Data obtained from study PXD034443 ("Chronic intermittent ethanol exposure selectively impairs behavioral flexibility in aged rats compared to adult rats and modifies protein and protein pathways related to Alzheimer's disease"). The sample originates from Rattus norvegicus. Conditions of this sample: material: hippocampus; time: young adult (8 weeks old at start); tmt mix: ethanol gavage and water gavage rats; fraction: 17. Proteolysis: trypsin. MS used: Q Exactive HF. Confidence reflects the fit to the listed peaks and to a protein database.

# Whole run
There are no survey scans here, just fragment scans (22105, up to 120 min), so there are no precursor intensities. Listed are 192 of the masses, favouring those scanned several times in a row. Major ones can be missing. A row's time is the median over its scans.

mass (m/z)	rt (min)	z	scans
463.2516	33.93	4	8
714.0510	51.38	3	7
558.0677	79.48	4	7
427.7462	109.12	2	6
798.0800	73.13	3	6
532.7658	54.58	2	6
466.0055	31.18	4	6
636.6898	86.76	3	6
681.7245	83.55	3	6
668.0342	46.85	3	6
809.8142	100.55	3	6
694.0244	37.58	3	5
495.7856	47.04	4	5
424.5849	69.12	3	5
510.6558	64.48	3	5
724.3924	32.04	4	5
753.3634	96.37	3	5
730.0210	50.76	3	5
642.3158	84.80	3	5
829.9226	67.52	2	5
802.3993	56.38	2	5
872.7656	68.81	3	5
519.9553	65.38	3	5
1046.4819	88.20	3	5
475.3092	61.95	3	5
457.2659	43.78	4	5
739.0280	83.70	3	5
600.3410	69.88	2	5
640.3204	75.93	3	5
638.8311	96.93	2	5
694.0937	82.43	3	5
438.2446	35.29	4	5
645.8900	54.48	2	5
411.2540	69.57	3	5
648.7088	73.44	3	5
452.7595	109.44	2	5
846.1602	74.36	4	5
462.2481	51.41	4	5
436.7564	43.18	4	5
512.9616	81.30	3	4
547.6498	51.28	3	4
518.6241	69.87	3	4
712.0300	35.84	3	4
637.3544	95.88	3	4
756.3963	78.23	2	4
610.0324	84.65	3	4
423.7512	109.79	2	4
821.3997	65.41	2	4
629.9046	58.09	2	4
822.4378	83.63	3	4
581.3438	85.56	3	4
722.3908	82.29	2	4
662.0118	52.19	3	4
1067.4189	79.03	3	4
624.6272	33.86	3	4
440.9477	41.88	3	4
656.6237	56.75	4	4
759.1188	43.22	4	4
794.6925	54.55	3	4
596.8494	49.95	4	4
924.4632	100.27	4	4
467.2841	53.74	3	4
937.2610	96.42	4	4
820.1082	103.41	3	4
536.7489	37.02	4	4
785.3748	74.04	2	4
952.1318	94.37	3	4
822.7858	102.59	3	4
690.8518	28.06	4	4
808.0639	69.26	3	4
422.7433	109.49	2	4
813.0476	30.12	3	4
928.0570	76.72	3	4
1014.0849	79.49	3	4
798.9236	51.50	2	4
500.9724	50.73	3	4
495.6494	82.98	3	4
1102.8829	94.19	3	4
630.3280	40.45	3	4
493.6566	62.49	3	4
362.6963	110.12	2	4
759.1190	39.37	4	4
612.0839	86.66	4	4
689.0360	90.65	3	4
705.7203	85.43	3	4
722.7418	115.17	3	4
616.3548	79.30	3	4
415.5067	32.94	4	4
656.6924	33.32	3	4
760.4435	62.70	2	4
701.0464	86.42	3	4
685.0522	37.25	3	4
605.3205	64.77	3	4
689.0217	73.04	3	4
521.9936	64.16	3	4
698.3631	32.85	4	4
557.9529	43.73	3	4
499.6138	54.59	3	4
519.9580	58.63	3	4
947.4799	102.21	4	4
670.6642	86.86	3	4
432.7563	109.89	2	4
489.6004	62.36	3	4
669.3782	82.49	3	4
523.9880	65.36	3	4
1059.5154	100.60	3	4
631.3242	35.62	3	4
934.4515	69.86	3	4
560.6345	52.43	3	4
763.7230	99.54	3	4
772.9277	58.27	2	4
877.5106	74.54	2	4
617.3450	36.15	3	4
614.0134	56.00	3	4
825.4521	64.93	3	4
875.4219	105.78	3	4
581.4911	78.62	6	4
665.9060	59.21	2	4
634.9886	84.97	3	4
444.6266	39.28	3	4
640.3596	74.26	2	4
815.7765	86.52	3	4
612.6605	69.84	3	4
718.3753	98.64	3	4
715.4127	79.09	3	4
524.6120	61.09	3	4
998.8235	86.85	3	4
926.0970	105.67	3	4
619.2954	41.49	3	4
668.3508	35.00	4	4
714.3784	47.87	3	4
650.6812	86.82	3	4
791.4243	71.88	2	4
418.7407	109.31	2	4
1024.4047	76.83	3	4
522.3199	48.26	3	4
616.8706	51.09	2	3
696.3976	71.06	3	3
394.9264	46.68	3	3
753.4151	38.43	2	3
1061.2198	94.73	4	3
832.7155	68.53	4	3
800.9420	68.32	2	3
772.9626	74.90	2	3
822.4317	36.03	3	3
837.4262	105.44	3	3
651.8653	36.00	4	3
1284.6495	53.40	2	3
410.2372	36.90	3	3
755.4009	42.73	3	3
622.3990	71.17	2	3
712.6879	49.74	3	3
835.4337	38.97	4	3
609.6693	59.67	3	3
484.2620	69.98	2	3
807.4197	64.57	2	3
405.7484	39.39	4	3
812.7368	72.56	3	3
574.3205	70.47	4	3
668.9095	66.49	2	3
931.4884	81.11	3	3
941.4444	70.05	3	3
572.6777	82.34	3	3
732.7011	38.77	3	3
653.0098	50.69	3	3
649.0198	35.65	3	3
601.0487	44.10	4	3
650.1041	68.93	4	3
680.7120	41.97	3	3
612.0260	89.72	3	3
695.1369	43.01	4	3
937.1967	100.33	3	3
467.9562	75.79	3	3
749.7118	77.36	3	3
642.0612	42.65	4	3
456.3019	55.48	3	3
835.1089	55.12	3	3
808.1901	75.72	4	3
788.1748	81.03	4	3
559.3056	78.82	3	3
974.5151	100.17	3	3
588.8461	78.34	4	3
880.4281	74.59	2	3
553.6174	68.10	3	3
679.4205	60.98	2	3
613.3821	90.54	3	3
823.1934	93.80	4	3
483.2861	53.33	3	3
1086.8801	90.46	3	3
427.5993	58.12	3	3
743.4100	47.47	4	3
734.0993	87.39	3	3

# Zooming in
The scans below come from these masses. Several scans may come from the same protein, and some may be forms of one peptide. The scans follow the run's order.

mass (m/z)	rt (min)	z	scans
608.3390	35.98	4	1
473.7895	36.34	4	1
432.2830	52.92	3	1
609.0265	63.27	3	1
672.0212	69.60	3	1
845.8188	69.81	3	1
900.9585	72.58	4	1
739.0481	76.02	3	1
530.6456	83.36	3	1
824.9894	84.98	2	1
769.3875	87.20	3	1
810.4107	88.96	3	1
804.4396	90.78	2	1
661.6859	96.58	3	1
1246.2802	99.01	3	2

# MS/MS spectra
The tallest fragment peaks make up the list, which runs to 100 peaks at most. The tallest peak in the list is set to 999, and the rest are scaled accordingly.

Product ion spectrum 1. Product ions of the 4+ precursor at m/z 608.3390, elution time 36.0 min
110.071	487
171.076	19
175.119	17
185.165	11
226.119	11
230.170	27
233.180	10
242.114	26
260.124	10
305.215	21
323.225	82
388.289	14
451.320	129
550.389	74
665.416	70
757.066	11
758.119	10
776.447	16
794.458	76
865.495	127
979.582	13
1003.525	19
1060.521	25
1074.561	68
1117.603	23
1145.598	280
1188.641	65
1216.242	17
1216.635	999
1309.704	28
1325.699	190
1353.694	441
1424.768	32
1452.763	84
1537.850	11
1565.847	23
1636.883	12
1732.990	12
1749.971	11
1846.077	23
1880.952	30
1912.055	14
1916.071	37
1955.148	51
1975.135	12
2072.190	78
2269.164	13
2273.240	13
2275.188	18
Peptide call: (tmtpro)-RNEQNGAAAHVIAEDVK(tmtpro)
Confidence: 99%
Source protein: DNA-directed RNA polymerase subunit (Polr2a, D4A5A6)
Peak assignments: {"immonium H": 110.071, "intact tag": 305.215, "y1": 451.320, "y2": 550.389, "y3": 665.416, "y4-18": 776.447, "y4": 794.458, "y5": 865.495, "b6": 1003.525, "b7": 1074.561, "a8": 1117.603, "b8": 1145.598, "a9": 1188.641, "b9": 1216.635, "a10": 1325.699, "b10": 1353.694, "a11": 1424.768, "b11": 1452.763, "a12": 1537.850, "b12": 1565.847, "b13": 1636.883, "b15": 1880.952}

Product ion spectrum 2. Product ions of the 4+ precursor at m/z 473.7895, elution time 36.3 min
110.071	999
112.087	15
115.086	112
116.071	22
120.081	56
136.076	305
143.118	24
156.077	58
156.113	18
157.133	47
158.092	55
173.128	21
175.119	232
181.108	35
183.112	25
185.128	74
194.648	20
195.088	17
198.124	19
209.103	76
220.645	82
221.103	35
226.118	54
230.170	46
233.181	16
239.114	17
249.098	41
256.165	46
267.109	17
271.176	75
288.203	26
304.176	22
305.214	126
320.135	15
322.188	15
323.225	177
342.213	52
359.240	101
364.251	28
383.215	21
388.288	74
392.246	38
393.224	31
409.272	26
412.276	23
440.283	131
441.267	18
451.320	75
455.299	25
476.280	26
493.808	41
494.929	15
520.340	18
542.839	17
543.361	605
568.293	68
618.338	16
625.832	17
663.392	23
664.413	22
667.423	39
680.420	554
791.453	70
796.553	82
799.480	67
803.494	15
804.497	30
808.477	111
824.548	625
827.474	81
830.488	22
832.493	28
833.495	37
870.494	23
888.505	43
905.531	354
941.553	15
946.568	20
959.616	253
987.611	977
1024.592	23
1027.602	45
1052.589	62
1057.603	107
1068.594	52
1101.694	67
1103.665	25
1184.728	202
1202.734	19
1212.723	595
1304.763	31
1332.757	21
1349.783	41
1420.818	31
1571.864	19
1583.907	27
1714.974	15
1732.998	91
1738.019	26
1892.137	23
Peptide call: (tmtpro)-SK(tmtpro)YPQHALALR
Confidence: 99%
Source protein: SRC kinase signaling inhibitor 1 (Srcin1, Q9QXY2)
Peak assignments: {"immonium H": 110.071, "immonium R-17": 112.087, "immonium Y": 136.076, "internal-AL-28": 157.133, "y1-17": 158.092, "y1": 175.119, "internal-HA-28": 181.108, "internal-AL": 185.128, "internal-PQ-28": 198.124, "internal-HA": 209.103, "internal-PQ": 226.118, "internal-ALA": 256.165, "y2-17": 271.176, "y2": 288.203, "intact tag": 305.214, "internal-HAL": 322.188, "y3-17": 342.213, "y3": 359.240, "a1": 364.251, "b1": 392.246, "internal-HALA": 393.224, "y4-17": 455.299, "b4^2+": 542.839, "y5": 543.361, "internal-PQHALA": 618.338, "y6-17": 663.392, "y6": 680.420, "y7-17": 791.453, "a2": 796.553, "y7": 808.477, "b2": 824.548, "y8-17": 888.505, "y8": 905.531, "precursor^2+": 946.568, "a3": 959.616, "b3": 987.611, "y9": 1068.594, "a5": 1184.728, "b5": 1212.723, "b6-17": 1332.757, "b6": 1349.783, "b7": 1420.818, "precursor": 1892.137}

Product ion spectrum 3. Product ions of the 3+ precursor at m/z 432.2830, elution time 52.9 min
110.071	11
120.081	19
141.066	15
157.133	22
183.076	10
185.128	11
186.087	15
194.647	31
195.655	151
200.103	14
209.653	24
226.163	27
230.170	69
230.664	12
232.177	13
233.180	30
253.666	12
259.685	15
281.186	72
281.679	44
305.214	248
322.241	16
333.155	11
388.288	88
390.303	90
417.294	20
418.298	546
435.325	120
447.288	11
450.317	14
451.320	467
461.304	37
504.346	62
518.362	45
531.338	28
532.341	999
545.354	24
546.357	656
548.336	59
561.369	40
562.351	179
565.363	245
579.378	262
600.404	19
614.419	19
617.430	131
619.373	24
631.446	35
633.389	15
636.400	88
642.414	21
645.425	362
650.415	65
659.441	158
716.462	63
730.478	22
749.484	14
Peptide call: (tmtpro)-LAGGLQK(tmtpro)
Confidence: 50%
Other possibilities: (tmtpro)-ILQGGAK(tmtpro) (confidence 5%); none of these (confidence 45%)
Source protein: Catenin beta-1 (Ctnnb1, Q9WU82), if the peptide is right
Peak assignments (first sequence): {"internal-AGG": 186.087, "y1^2+": 226.163, "y2-17^2+": 281.679, "intact tag": 305.214, "a1": 390.303, "b1": 418.298, "y1": 451.320, "a3": 518.362, "b3": 546.357, "y2-18": 561.369, "y2-17": 562.351, "y2": 579.378, "b5": 716.462, "y4": 749.484}

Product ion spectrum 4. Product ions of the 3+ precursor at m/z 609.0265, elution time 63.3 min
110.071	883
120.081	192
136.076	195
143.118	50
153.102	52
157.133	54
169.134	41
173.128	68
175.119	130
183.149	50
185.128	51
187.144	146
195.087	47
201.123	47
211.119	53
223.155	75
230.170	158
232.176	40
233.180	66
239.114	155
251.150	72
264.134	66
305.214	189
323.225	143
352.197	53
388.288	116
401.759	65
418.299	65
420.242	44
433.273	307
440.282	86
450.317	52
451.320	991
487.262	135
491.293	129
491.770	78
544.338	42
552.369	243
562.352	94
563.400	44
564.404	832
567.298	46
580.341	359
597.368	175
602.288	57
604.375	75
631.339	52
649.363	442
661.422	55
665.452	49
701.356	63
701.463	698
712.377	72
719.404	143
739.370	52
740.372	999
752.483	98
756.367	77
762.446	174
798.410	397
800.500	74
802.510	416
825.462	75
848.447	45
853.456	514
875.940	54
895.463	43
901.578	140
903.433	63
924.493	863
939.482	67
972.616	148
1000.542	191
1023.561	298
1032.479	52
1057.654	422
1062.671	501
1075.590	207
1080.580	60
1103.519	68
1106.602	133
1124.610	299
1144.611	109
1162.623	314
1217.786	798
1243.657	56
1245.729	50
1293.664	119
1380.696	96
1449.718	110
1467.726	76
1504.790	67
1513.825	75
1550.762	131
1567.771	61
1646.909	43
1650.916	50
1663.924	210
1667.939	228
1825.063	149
Peptide call: (tmtpro)-QFC(cam)IAVTHLK(tmtpro)
Confidence: 99%
Source protein: Nocturnin (Noct, Q9ET55)
Peak assignments: {"immonium H": 110.071, "immonium F": 120.081, "internal-IA-28": 157.133, "internal-VT-28": 173.128, "internal-IA": 185.128, "internal-VT": 201.123, "internal-TH-28": 211.119, "internal-HL-28": 223.155, "internal-TH": 239.114, "internal-HL": 251.150, "intact tag": 305.214, "internal-THL": 352.197, "y4^2+": 401.759, "b1": 433.273, "y1": 451.320, "y2": 564.404, "b2": 580.341, "b8^2+": 631.339, "y3": 701.463, "a3": 712.377, "b3": 740.372, "y4": 802.510, "a4": 825.462, "b4": 853.456, "y5": 901.578, "b5": 924.493, "y6": 972.616, "b6": 1023.561, "b7-18": 1106.602, "b7": 1124.610, "b8-18": 1243.657, "y8": 1245.729, "precursor": 1825.063}

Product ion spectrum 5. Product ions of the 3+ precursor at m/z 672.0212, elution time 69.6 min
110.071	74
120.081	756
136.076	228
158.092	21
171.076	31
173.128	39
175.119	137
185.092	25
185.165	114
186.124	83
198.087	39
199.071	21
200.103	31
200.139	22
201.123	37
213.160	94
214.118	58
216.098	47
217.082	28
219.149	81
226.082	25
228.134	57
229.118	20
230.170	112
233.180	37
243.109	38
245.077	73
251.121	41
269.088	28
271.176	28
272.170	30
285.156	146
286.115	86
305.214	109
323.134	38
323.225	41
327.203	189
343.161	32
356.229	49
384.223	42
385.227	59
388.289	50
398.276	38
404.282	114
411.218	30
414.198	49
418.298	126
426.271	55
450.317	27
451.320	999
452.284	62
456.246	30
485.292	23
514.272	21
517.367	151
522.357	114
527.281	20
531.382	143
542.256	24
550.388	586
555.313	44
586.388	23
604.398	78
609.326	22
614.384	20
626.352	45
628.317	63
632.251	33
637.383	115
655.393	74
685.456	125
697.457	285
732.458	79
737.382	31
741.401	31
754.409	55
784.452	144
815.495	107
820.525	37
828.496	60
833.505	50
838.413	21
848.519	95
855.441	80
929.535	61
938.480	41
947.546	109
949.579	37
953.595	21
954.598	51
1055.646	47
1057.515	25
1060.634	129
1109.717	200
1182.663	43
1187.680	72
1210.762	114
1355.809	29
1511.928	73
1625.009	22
Peptide call: VLNVEAQSTDEMFVK(tmtpro)
Confidence: 99%
Source protein: Leukocyte surface antigen CD47 (Cd47, P97829)
Peak assignments: {"immonium F": 120.081, "a2": 185.165, "b2": 213.160, "intact tag": 305.214, "b3": 327.203, "internal-NVE": 343.161, "a4": 398.276, "internal-NVEA": 414.198, "b4": 426.271, "y1": 451.320, "internal-LNVE": 456.246, "y2": 550.388, "b5": 555.313, "b6-17": 609.326, "b6": 626.352, "y3": 697.457, "b7-17": 737.382, "b7": 754.409, "y4": 828.496, "b10": 1057.515}

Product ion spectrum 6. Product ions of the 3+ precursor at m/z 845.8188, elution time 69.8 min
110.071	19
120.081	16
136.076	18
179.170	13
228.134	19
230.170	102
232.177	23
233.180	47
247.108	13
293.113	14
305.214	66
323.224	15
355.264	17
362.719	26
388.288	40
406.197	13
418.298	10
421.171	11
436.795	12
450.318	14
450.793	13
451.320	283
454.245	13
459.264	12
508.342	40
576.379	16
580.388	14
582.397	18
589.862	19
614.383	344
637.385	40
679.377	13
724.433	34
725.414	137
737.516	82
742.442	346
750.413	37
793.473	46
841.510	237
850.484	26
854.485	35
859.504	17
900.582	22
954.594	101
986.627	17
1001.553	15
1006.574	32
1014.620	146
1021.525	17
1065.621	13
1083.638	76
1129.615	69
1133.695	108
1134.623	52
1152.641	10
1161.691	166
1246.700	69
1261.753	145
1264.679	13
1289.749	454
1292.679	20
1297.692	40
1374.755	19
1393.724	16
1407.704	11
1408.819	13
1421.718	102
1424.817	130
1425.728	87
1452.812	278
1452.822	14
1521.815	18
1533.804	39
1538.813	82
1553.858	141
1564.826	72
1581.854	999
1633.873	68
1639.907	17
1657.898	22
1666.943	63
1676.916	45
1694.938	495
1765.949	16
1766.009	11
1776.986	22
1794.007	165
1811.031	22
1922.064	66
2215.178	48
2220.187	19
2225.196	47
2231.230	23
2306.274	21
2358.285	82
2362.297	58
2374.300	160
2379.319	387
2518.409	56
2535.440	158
Peptide call: (tmtpro)-K(tmtpro)YNFQYELVQYK(tmtpro)
Confidence: 99%
Source protein: UDP-glucose:glycoprotein glucosyltransferase 1 (Uggt1, Q9JLA3)
Peak assignments: {"immonium F": 120.081, "immonium Y": 136.076, "internal-VQ": 228.134, "internal-YE": 293.113, "intact tag": 305.214, "internal-YEL": 406.197, "internal-QYE": 421.171, "b2^2+": 450.793, "y1": 451.320, "y2": 614.383, "y3-18": 724.433, "y3-17": 725.414, "b1": 737.516, "y3": 742.442, "y4": 841.510, "b2": 900.582, "y5": 954.594, "a3": 986.627, "b3": 1014.620, "y6-18": 1065.621, "y6": 1083.638, "a4": 1133.695, "b4": 1161.691, "y7": 1246.700, "a5": 1261.753, "b5": 1289.749, "y8": 1374.755, "a6": 1424.817, "b6": 1452.812, "y9": 1521.815, "a7": 1553.858, "b7-17": 1564.826, "b7": 1581.854, "a8": 1666.943, "b8-18": 1676.916, "b8": 1694.938, "a9": 1766.009, "b9-17": 1776.986, "b9": 1794.007, "b10": 1922.064, "precursor": 2535.440}

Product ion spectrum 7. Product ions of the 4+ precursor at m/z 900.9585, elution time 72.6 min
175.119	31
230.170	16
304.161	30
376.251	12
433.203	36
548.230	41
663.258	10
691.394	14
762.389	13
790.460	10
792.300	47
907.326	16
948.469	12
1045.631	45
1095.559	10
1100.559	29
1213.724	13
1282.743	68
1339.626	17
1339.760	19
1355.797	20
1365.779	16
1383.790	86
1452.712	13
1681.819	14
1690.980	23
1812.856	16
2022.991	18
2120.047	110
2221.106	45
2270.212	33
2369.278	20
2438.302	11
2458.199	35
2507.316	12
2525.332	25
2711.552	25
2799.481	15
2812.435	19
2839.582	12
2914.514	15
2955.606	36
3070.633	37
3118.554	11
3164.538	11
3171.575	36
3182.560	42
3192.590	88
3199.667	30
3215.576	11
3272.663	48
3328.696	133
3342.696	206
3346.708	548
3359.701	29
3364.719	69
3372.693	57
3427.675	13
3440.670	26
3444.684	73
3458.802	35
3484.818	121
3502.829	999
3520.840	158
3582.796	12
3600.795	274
Peptide call: (tmtpro)-AVSEVVRPAS(ph)TPPIMASAIK(tmtpro)DEDDEER
Confidence: 80%
Other possibilities: (tmtpro)-AVSEVVRPAST(ph)PPIMASAIK(tmtpro)DEDDEER (confidence 15%)
Source protein: SRC kinase signaling inhibitor 1 (Srcin1, Q9QXY2)
Peak assignments (first sequence): {"y1": 175.119, "y2": 304.161, "b1": 376.251, "y3": 433.203, "y4": 548.230, "y5": 663.258, "b4": 691.394, "b5": 790.460, "y6": 792.300, "y7": 907.326, "b7": 1045.631, "b9": 1213.724, "b10-98": 1282.743, "y8": 1339.626, "b11-98": 1383.790, "y9": 1452.712, "y12": 1681.819, "b14-98": 1690.980, "y13": 1812.856, "y15": 2022.991, "y16": 2120.047, "y17": 2221.106, "y20-98": 2458.199, "b21-98": 2711.552, "y23-98": 2812.435, "b23-98": 2955.606, "b24-98": 3070.633, "b25-98": 3199.667, "b26-98": 3328.696, "precursor": 3600.795}

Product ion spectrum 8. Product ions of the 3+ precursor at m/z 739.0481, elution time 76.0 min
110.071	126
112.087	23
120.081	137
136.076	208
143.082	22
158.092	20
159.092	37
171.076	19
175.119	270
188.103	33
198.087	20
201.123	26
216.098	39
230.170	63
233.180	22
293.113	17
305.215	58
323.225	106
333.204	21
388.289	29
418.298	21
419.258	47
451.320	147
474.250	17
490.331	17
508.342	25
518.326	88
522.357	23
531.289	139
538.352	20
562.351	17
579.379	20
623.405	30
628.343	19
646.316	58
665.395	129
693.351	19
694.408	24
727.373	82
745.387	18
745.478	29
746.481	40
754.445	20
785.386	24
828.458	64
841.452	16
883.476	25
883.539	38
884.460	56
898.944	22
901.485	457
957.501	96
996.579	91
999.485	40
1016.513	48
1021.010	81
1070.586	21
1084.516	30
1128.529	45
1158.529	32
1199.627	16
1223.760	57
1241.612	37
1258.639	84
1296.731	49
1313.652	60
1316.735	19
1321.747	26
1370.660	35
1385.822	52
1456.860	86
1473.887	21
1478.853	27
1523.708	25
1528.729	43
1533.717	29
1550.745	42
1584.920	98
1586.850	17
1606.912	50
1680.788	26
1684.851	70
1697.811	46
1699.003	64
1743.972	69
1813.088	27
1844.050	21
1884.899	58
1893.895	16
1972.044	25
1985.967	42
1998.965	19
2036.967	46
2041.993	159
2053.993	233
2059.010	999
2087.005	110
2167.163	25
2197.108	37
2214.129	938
Peptide call: (tmtpro)-NVFYELEDVRDIQDR
Confidence: 99%
Source protein: SRC kinase signaling inhibitor 1 (Srcin1, Q9QXY2)
Peak assignments: {"immonium R-17": 112.087, "immonium F": 120.081, "immonium Y": 136.076, "y1-17": 158.092, "y1": 175.119, "intact tag": 305.215, "b1": 419.258, "a2": 490.331, "b2": 518.326, "y4": 531.289, "y5": 646.316, "b3": 665.395, "y6-17": 785.386, "b4": 828.458, "y7-18": 883.476, "y7-17": 884.460, "y14^2+": 898.944, "y7": 901.485, "b5": 957.501, "y8-17": 999.485, "y8": 1016.513, "b14^2+": 1021.010, "b6": 1070.586, "y9-17": 1128.529, "b7": 1199.627, "y10-17": 1241.612, "y10": 1258.639, "y11-17": 1370.660, "y12-17": 1533.717, "y12": 1550.745, "y13-17": 1680.788, "b11": 1684.851, "y13": 1697.811}

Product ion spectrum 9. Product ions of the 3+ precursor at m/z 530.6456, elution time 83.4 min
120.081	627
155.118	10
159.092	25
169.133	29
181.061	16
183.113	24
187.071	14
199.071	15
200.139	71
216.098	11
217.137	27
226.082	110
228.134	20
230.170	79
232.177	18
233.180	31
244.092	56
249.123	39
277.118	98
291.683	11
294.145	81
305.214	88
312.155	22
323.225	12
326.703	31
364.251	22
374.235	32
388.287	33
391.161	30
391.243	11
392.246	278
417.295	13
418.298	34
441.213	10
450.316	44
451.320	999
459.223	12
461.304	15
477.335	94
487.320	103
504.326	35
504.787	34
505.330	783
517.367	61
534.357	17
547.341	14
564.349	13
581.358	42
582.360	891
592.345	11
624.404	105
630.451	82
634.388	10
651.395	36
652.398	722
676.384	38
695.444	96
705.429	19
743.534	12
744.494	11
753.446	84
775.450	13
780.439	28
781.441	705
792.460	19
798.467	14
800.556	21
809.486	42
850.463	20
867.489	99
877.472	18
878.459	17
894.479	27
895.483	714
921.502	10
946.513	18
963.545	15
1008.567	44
Peptide call: (tmtpro)-SIFENLMK(tmtpro)
Confidence: 99%
Source protein: Phosphatidylinositol-3,5-bisphosphate 3-phosphatase MTMR2 (Mtmr2, A6JN73)
Peak assignments: {"immonium F": 120.081, "internal-NL-28": 200.139, "internal-EN-28": 216.098, "internal-EN-18": 226.082, "internal-NL": 228.134, "internal-EN": 244.092, "internal-FE-28": 249.123, "internal-FE": 277.118, "y2^2+": 291.683, "intact tag": 305.214, "a1": 364.251, "internal-FEN": 391.161, "b1": 392.246, "y1": 451.320, "a2": 477.335, "b2-18": 487.320, "b2": 505.330, "y2-18": 564.349, "y2": 582.360, "a3": 624.404, "b3-18": 634.388, "b3": 652.398, "y3": 695.444, "a4": 753.446, "b4": 781.441, "y4-17": 792.460, "y4": 809.486, "a5": 867.489, "b5-18": 877.472, "b5-17": 878.459, "b5": 895.483, "y5-17": 921.502, "b6": 1008.567}

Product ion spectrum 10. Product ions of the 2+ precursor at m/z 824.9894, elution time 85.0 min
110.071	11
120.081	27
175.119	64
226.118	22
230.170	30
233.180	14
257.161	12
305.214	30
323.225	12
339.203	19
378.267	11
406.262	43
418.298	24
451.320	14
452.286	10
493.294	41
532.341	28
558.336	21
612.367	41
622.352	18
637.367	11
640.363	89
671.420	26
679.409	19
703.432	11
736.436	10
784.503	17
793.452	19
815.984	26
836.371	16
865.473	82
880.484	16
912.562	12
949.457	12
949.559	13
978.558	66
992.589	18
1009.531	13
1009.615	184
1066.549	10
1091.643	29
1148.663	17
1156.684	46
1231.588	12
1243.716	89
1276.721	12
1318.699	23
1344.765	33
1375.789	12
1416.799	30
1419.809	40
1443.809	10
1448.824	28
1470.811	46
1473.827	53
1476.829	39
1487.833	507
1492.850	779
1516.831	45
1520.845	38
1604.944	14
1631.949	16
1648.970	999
Peptide call: (tmtpro)-TSFPQILGQVVR
Confidence: 99%
Source protein: GPI inositol-deacylase (Pgap1, Q765A7)
Peak assignments: {"immonium F": 120.081, "y1": 175.119, "y2-17": 257.161, "intact tag": 305.214, "internal-PQI": 339.203, "a1": 378.267, "b1": 406.262, "internal-PQIL": 452.286, "b2": 493.294, "y5": 558.336, "a3": 612.367, "internal-PQILGQ": 637.367, "b3": 640.363, "y6": 671.420, "y7": 784.503, "precursor-18^2+": 815.984, "b5": 865.473, "y8": 912.562, "b6": 978.558, "y9-17": 992.589, "y9": 1009.615, "b7": 1091.643, "b8": 1148.663, "y10": 1156.684, "y11": 1243.716, "b9": 1276.721, "b10": 1375.789, "precursor": 1648.970}

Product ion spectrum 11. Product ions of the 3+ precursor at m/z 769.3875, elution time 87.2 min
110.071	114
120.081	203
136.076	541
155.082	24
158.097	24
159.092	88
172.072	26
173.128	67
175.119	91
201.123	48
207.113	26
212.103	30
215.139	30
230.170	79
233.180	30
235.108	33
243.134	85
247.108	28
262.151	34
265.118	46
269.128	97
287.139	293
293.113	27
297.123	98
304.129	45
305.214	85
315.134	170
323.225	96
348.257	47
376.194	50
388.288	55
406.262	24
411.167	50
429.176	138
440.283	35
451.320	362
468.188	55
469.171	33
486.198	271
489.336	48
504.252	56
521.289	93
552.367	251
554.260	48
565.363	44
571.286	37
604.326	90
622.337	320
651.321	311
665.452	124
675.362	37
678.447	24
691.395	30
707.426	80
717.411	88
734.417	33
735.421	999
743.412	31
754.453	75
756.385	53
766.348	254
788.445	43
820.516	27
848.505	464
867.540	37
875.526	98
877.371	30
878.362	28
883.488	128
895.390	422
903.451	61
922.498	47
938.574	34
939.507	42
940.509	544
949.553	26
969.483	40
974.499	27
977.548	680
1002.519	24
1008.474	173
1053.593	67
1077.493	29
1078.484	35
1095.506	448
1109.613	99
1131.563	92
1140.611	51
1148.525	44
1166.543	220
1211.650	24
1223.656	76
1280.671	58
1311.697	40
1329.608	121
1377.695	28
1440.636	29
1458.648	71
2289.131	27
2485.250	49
Peptide call: (tmtpro)-TDTLIEYASLEDFQNSR
Confidence: 99%
Source protein: Adhesion G protein-coupled receptor L2 (Adgrl2, O88923)
Peak assignments: {"immonium F": 120.081, "immonium Y": 136.076, "internal-SL-28": 173.128, "y1": 175.119, "internal-SL": 201.123, "internal-YA-28": 207.113, "internal-TL": 215.139, "internal-YA": 235.108, "internal-IE": 243.134, "y2": 262.151, "internal-EY-28": 265.118, "internal-EY": 293.113, "intact tag": 305.214, "y3": 376.194, "b1": 406.262, "y4": 504.252, "b2": 521.289, "b3-18": 604.326, "b3": 622.337, "y5": 651.321, "a4": 707.426, "b4-18": 717.411, "b4": 735.421, "y6": 766.348, "a5": 820.516, "b5": 848.505, "y7-18": 877.371, "y7-17": 878.362, "y7": 895.390, "a6": 949.553, "b6": 977.548, "y8": 1008.474, "y9-18": 1077.493, "y9-17": 1078.484, "y9": 1095.506, "b7": 1140.611, "y10-18": 1148.525, "y10": 1166.543, "b8": 1211.650, "b9-18": 1280.671, "y11": 1329.608, "y12-18": 1440.636, "y12": 1458.648}
Likely co-fragmented peptide: (tmtpro)-NSSYFVEWIPNNVK(tmtpro) (3+, m/z 769.09): y1 451.320, b4 756.385, y5 875.526, b5 903.451, b6 1002.519, b7 1131.563

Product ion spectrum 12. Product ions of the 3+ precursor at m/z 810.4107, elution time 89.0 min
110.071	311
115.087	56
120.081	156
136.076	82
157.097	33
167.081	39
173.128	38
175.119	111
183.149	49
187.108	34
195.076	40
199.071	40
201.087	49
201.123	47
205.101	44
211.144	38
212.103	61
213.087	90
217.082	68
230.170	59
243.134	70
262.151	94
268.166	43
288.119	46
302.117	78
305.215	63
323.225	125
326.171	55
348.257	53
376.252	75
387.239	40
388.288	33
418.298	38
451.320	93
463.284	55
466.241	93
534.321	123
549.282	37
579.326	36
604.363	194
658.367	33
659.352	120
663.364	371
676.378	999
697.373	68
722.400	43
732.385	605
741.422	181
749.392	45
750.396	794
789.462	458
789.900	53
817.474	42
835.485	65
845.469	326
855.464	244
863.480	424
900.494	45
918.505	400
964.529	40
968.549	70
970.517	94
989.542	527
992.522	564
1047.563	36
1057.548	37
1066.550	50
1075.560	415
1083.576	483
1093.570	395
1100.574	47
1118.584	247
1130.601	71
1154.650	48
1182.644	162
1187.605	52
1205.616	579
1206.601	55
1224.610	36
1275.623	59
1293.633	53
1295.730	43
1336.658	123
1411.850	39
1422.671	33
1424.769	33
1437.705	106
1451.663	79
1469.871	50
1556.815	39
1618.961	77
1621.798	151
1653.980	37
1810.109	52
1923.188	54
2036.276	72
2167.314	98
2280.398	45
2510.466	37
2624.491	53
Peptide call: (tmtpro)-ASAESLETMSEAELPLGFSR
Confidence: 99%
Source protein: SRC kinase signaling inhibitor 1 (Srcin1, Q9QXY2)
Peak assignments: {"immonium F": 120.081, "internal-SL-28": 173.128, "y1": 175.119, "internal-LP-28": 183.149, "internal-ES-18": 199.071, "internal-AE": 201.087, "internal-SL": 201.123, "internal-LP": 211.144, "internal-ES": 217.082, "internal-LE": 243.134, "y2": 262.151, "internal-PLG": 268.166, "internal-SAE": 288.119, "intact tag": 305.215, "a1": 348.257, "b1": 376.252, "b2": 463.284, "y4": 466.241, "b3": 534.321, "y5": 579.326, "y6-18": 658.367, "y6-17": 659.352, "b4": 663.364, "y6": 676.378, "a5": 722.400, "b5-18": 732.385, "b5": 750.396, "y7": 789.462, "a6": 835.485, "b6-18": 845.469, "b6": 863.480, "y8-18": 900.494, "y8": 918.505, "a7": 964.529, "y9": 989.542, "b7": 992.522, "b8-18": 1075.560, "b8": 1093.570, "y10-18": 1100.574, "y10": 1118.584, "y11-18": 1187.605, "y11": 1205.616, "b9-18": 1206.601, "b9": 1224.610, "b10-18": 1293.633, "y12": 1336.658, "b11-18": 1422.671, "y13": 1437.705}

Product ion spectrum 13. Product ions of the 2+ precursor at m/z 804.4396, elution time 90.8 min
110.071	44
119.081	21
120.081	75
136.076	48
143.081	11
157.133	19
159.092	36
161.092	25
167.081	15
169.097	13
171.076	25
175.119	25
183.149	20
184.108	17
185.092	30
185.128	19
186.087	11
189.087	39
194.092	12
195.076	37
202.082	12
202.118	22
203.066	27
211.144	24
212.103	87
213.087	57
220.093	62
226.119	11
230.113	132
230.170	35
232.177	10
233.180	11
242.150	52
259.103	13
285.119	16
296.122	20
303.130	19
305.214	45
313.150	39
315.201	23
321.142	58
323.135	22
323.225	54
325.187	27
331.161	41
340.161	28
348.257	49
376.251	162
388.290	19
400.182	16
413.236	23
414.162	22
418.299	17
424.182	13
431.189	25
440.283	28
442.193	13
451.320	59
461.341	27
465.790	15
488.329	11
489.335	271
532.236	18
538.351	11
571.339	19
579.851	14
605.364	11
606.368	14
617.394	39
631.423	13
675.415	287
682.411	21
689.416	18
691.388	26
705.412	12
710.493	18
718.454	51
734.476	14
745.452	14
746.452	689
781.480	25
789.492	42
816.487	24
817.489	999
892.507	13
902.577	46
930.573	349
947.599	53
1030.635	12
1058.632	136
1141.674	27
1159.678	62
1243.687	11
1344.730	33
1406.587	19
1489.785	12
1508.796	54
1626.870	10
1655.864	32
Peptide call: (tmtpro)-AIWAALQTQTSN
Confidence: 99%
Source protein: UDP-glucose:glycoprotein glucosyltransferase 1 (Uggt1, Q9JLA3)
Peak assignments: {"internal-AA": 143.081, "internal-AL-28": 157.133, "immonium W": 159.092, "internal-TS-28": 161.092, "internal-TS-18": 171.076, "internal-AL": 185.128, "internal-TS": 189.087, "y2-18": 202.082, "internal-QT-28": 202.118, "y2-17": 203.066, "internal-QT-18": 212.103, "y2": 220.093, "internal-QT": 230.113, "internal-LQ": 242.150, "y3-18": 303.130, "intact tag": 305.214, "internal-TQT-18": 313.150, "y3": 321.142, "internal-TQT": 331.161, "a1": 348.257, "b1": 376.251, "y4-18": 431.189, "a2": 461.341, "b2": 489.335, "y5-18": 532.236, "b3": 675.415, "a4": 718.454, "b4": 746.452, "a5": 789.492, "b5": 817.489, "a6": 902.577, "b6": 930.573, "a7": 1030.635, "b7": 1058.632, "b8-18": 1141.674, "b8": 1159.678}

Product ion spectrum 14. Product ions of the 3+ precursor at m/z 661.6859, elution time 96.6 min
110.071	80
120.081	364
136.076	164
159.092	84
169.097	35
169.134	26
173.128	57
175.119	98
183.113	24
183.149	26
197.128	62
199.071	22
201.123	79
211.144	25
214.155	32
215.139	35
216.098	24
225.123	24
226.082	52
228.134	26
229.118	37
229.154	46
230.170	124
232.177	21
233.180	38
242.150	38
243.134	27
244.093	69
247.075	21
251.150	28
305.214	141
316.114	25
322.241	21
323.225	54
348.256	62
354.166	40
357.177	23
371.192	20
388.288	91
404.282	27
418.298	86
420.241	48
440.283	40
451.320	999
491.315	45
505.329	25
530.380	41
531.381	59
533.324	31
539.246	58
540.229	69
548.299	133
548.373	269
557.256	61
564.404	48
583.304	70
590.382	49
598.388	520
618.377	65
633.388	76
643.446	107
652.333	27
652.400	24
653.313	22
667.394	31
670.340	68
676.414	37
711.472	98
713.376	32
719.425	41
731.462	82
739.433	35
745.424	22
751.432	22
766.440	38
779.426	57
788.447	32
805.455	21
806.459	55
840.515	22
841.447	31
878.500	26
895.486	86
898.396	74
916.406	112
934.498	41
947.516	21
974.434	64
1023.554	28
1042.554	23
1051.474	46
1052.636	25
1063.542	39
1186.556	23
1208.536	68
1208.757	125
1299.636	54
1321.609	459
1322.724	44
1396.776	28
Peptide call: QLEADIMDINEIFK(tmtpro)
Confidence: 99%
Source protein: Syntaxin-7 (Stx7, O70257)
Peak assignments: {"immonium F": 120.081, "a2": 214.155, "b2-17": 225.123, "b2": 242.150, "intact tag": 305.214, "internal-EAD": 316.114, "b3-17": 354.166, "internal-INE": 357.177, "b3": 371.192, "y1": 451.320, "b5-18": 539.246, "b5-17": 540.229, "b5": 557.256, "y2": 598.388, "b6-18": 652.333, "b6-17": 653.313, "b6": 670.340, "y3": 711.472, "y4": 840.515, "b8-18": 898.396, "b8": 916.406}

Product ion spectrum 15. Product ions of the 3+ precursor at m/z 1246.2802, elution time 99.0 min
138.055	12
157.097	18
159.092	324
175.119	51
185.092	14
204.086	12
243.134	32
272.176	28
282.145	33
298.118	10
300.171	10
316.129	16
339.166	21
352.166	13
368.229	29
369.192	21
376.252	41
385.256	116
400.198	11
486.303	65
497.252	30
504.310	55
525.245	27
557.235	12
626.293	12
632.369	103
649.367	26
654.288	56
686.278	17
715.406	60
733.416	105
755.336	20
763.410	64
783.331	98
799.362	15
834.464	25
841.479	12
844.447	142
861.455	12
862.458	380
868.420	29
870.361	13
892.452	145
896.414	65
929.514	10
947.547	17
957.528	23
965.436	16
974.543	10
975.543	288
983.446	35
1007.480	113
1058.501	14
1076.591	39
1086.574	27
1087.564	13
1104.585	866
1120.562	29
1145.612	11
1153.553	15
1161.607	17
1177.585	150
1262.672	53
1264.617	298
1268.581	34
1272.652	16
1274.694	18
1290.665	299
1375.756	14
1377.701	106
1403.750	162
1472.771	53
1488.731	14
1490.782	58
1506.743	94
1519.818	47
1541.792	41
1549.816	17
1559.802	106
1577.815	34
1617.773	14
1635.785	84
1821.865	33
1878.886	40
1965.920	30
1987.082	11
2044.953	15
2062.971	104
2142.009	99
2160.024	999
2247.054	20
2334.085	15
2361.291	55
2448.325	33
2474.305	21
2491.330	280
Peptide call: (tmtpro)-AQQTELEWISSPPSGWEEISGLDENYTPIR
Confidence: 99%
Source protein: Ephrin type-A receptor 7 (Epha7, P54759)
Peak assignments: {"internal-SP-28": 157.097, "immonium W": 159.092, "y1": 175.119, "internal-SP": 185.092, "internal-EL": 243.134, "internal-WI-28": 272.176, "internal-SPP": 282.145, "internal-EW-18": 298.118, "internal-WI": 300.171, "internal-EW": 316.129, "internal-PPSG": 339.166, "y3-17": 368.229, "b1": 376.252, "y3": 385.256, "y4": 486.303, "b2": 504.310, "internal-PPSGW": 525.245, "internal-PSGWE": 557.235, "b3": 632.369, "y5": 649.367, "internal-PPSGWE": 654.288, "internal-PSGWEE": 686.278, "b4-18": 715.406, "b4": 733.416, "y6": 763.410, "a5": 834.464, "b5-18": 844.447, "b5": 862.458, "y7": 892.452, "a6": 947.547, "b6-18": 957.528, "b6": 975.543, "y8": 1007.480, "a7": 1076.591, "b7-18": 1086.574, "b7-17": 1087.564, "b7": 1104.585, "y9": 1120.562, "y10": 1177.585, "a8": 1262.672, "y11": 1264.617, "b8-18": 1272.652, "b8": 1290.665, "a9": 1375.756, "y12": 1377.701, "b9": 1403.750, "b10-18": 1472.771, "y13-18": 1488.731, "b10": 1490.782, "y13": 1506.743, "a11": 1549.816, "b11-18": 1559.802, "b11": 1577.815, "y14-18": 1617.773, "y14": 1635.785, "y15": 1821.865, "y16": 1878.886, "y17": 1965.920, "y18-18": 2044.953, "y18": 2062.971, "y19-18": 2142.009, "y19": 2160.024, "y20": 2247.054, "y21": 2334.085}

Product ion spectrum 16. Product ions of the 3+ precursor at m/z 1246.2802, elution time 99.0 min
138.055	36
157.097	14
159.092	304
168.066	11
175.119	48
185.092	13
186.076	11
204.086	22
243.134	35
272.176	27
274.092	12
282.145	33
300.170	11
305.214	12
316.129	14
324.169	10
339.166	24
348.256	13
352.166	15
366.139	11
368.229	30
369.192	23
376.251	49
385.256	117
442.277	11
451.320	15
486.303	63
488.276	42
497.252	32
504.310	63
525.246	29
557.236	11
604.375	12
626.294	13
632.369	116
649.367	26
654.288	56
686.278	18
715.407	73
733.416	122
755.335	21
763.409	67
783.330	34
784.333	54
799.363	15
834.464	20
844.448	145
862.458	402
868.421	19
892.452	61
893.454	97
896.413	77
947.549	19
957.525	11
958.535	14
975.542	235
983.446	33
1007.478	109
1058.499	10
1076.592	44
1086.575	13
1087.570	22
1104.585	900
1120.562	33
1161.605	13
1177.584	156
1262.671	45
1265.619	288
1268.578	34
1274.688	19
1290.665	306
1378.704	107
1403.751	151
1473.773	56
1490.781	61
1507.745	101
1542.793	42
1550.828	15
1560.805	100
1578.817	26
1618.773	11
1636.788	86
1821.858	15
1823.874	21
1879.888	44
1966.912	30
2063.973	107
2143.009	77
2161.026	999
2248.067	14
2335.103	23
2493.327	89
Same precursor as scan 15 and at about the same time. Recurring here: scan 15's y4, y5, y6, y7, y8, y9, y10 and y15.
Peptide call: (tmtpro)-AQQTELEWISSPPSGWEEISGLDENYTPIR
Confidence: 99%
Source protein: Ephrin type-A receptor 7 (Epha7, P54759)
Peak assignments: {"internal-SP-28": 157.097, "immonium W": 159.092, "y1": 175.119, "internal-SP": 185.092, "internal-EL": 243.134, "internal-WI-28": 272.176, "internal-SPP": 282.145, "internal-WI": 300.170, "intact tag": 305.214, "internal-EW": 316.129, "internal-PPSG": 339.166, "a1": 348.256, "y3-17": 368.229, "b1": 376.251, "y3": 385.256, "y4": 486.303, "b2": 504.310, "internal-PPSGW": 525.246, "internal-PSGWE": 557.236, "a3": 604.375, "b3": 632.369, "y5": 649.367, "internal-PPSGWE": 654.288, "internal-PSGWEE": 686.278, "b4-18": 715.407, "b4": 733.416, "y6": 763.409, "a5": 834.464, "b5-18": 844.448, "b5": 862.458, "y7": 892.452, "a6": 947.549, "b6-18": 957.525, "b6": 975.542, "y8": 1007.478, "a7": 1076.592, "b7-18": 1086.575, "b7": 1104.585, "y9": 1120.562, "y10": 1177.584, "a8": 1262.671, "b8": 1290.665, "b9": 1403.751, "b10": 1490.781, "y15": 1821.858, "y19-17": 2143.009}

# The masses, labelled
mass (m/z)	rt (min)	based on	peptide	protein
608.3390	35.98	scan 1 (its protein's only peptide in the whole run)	(tmtpro)-RNEQNGAAAHVIAEDVK(tmtpro)	Polr2a (rests on one peptide)
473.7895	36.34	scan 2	(tmtpro)-SK(tmtpro)YPQHALALR	Srcin1
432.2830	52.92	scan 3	(tmtpro)-LAGGLQK(tmtpro) (only a guess)	Ctnnb1, if the peptide is right
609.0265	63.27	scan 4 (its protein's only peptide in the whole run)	(tmtpro)-QFC(cam)IAVTHLK(tmtpro)	Noct (rests on one peptide)
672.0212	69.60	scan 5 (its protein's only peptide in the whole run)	VLNVEAQSTDEMFVK(tmtpro)	Cd47 (rests on one peptide)
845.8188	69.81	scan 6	(tmtpro)-K(tmtpro)YNFQYELVQYK(tmtpro)	Uggt1
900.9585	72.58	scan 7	(tmtpro)-AVSEVVRPAS(ph)TPPIMASAIK(tmtpro)DEDDEER (site uncertain)	Srcin1
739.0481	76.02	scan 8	(tmtpro)-NVFYELEDVRDIQDR	Srcin1
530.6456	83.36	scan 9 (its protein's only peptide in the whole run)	(tmtpro)-SIFENLMK(tmtpro)	Mtmr2 (rests on one peptide)
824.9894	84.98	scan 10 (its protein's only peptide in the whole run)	(tmtpro)-TSFPQILGQVVR	Pgap1 (rests on one peptide)
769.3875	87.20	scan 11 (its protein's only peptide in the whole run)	(tmtpro)-TDTLIEYASLEDFQNSR	Adgrl2 (rests on one peptide)
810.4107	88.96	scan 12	(tmtpro)-ASAESLETMSEAELPLGFSR	Srcin1
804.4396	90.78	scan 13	(tmtpro)-AIWAALQTQTSN	Uggt1
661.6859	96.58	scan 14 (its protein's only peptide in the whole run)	QLEADIMDINEIFK(tmtpro)	Stx7 (rests on one peptide)
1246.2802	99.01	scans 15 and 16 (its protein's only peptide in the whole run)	(tmtpro)-AQQTELEWISSPPSGWEEISGLDENYTPIR	Epha7 (rests on one peptide)

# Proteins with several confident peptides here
- Scans 2, 7, 8 and 12: 4 peptides of SRC kinase signaling inhibitor 1 (Srcin1, Q9QXY2). These scans cover residues 123-133, 174-193, 273-287 and 1092-1118 of its 1197 residues.
- Scans 6 and 13: 2 peptides of UDP-glucose:glycoprotein glucosyltransferase 1 (Uggt1, Q9JLA3). These scans cover residues 813-824 and 1309-1320 of its 1551 residues.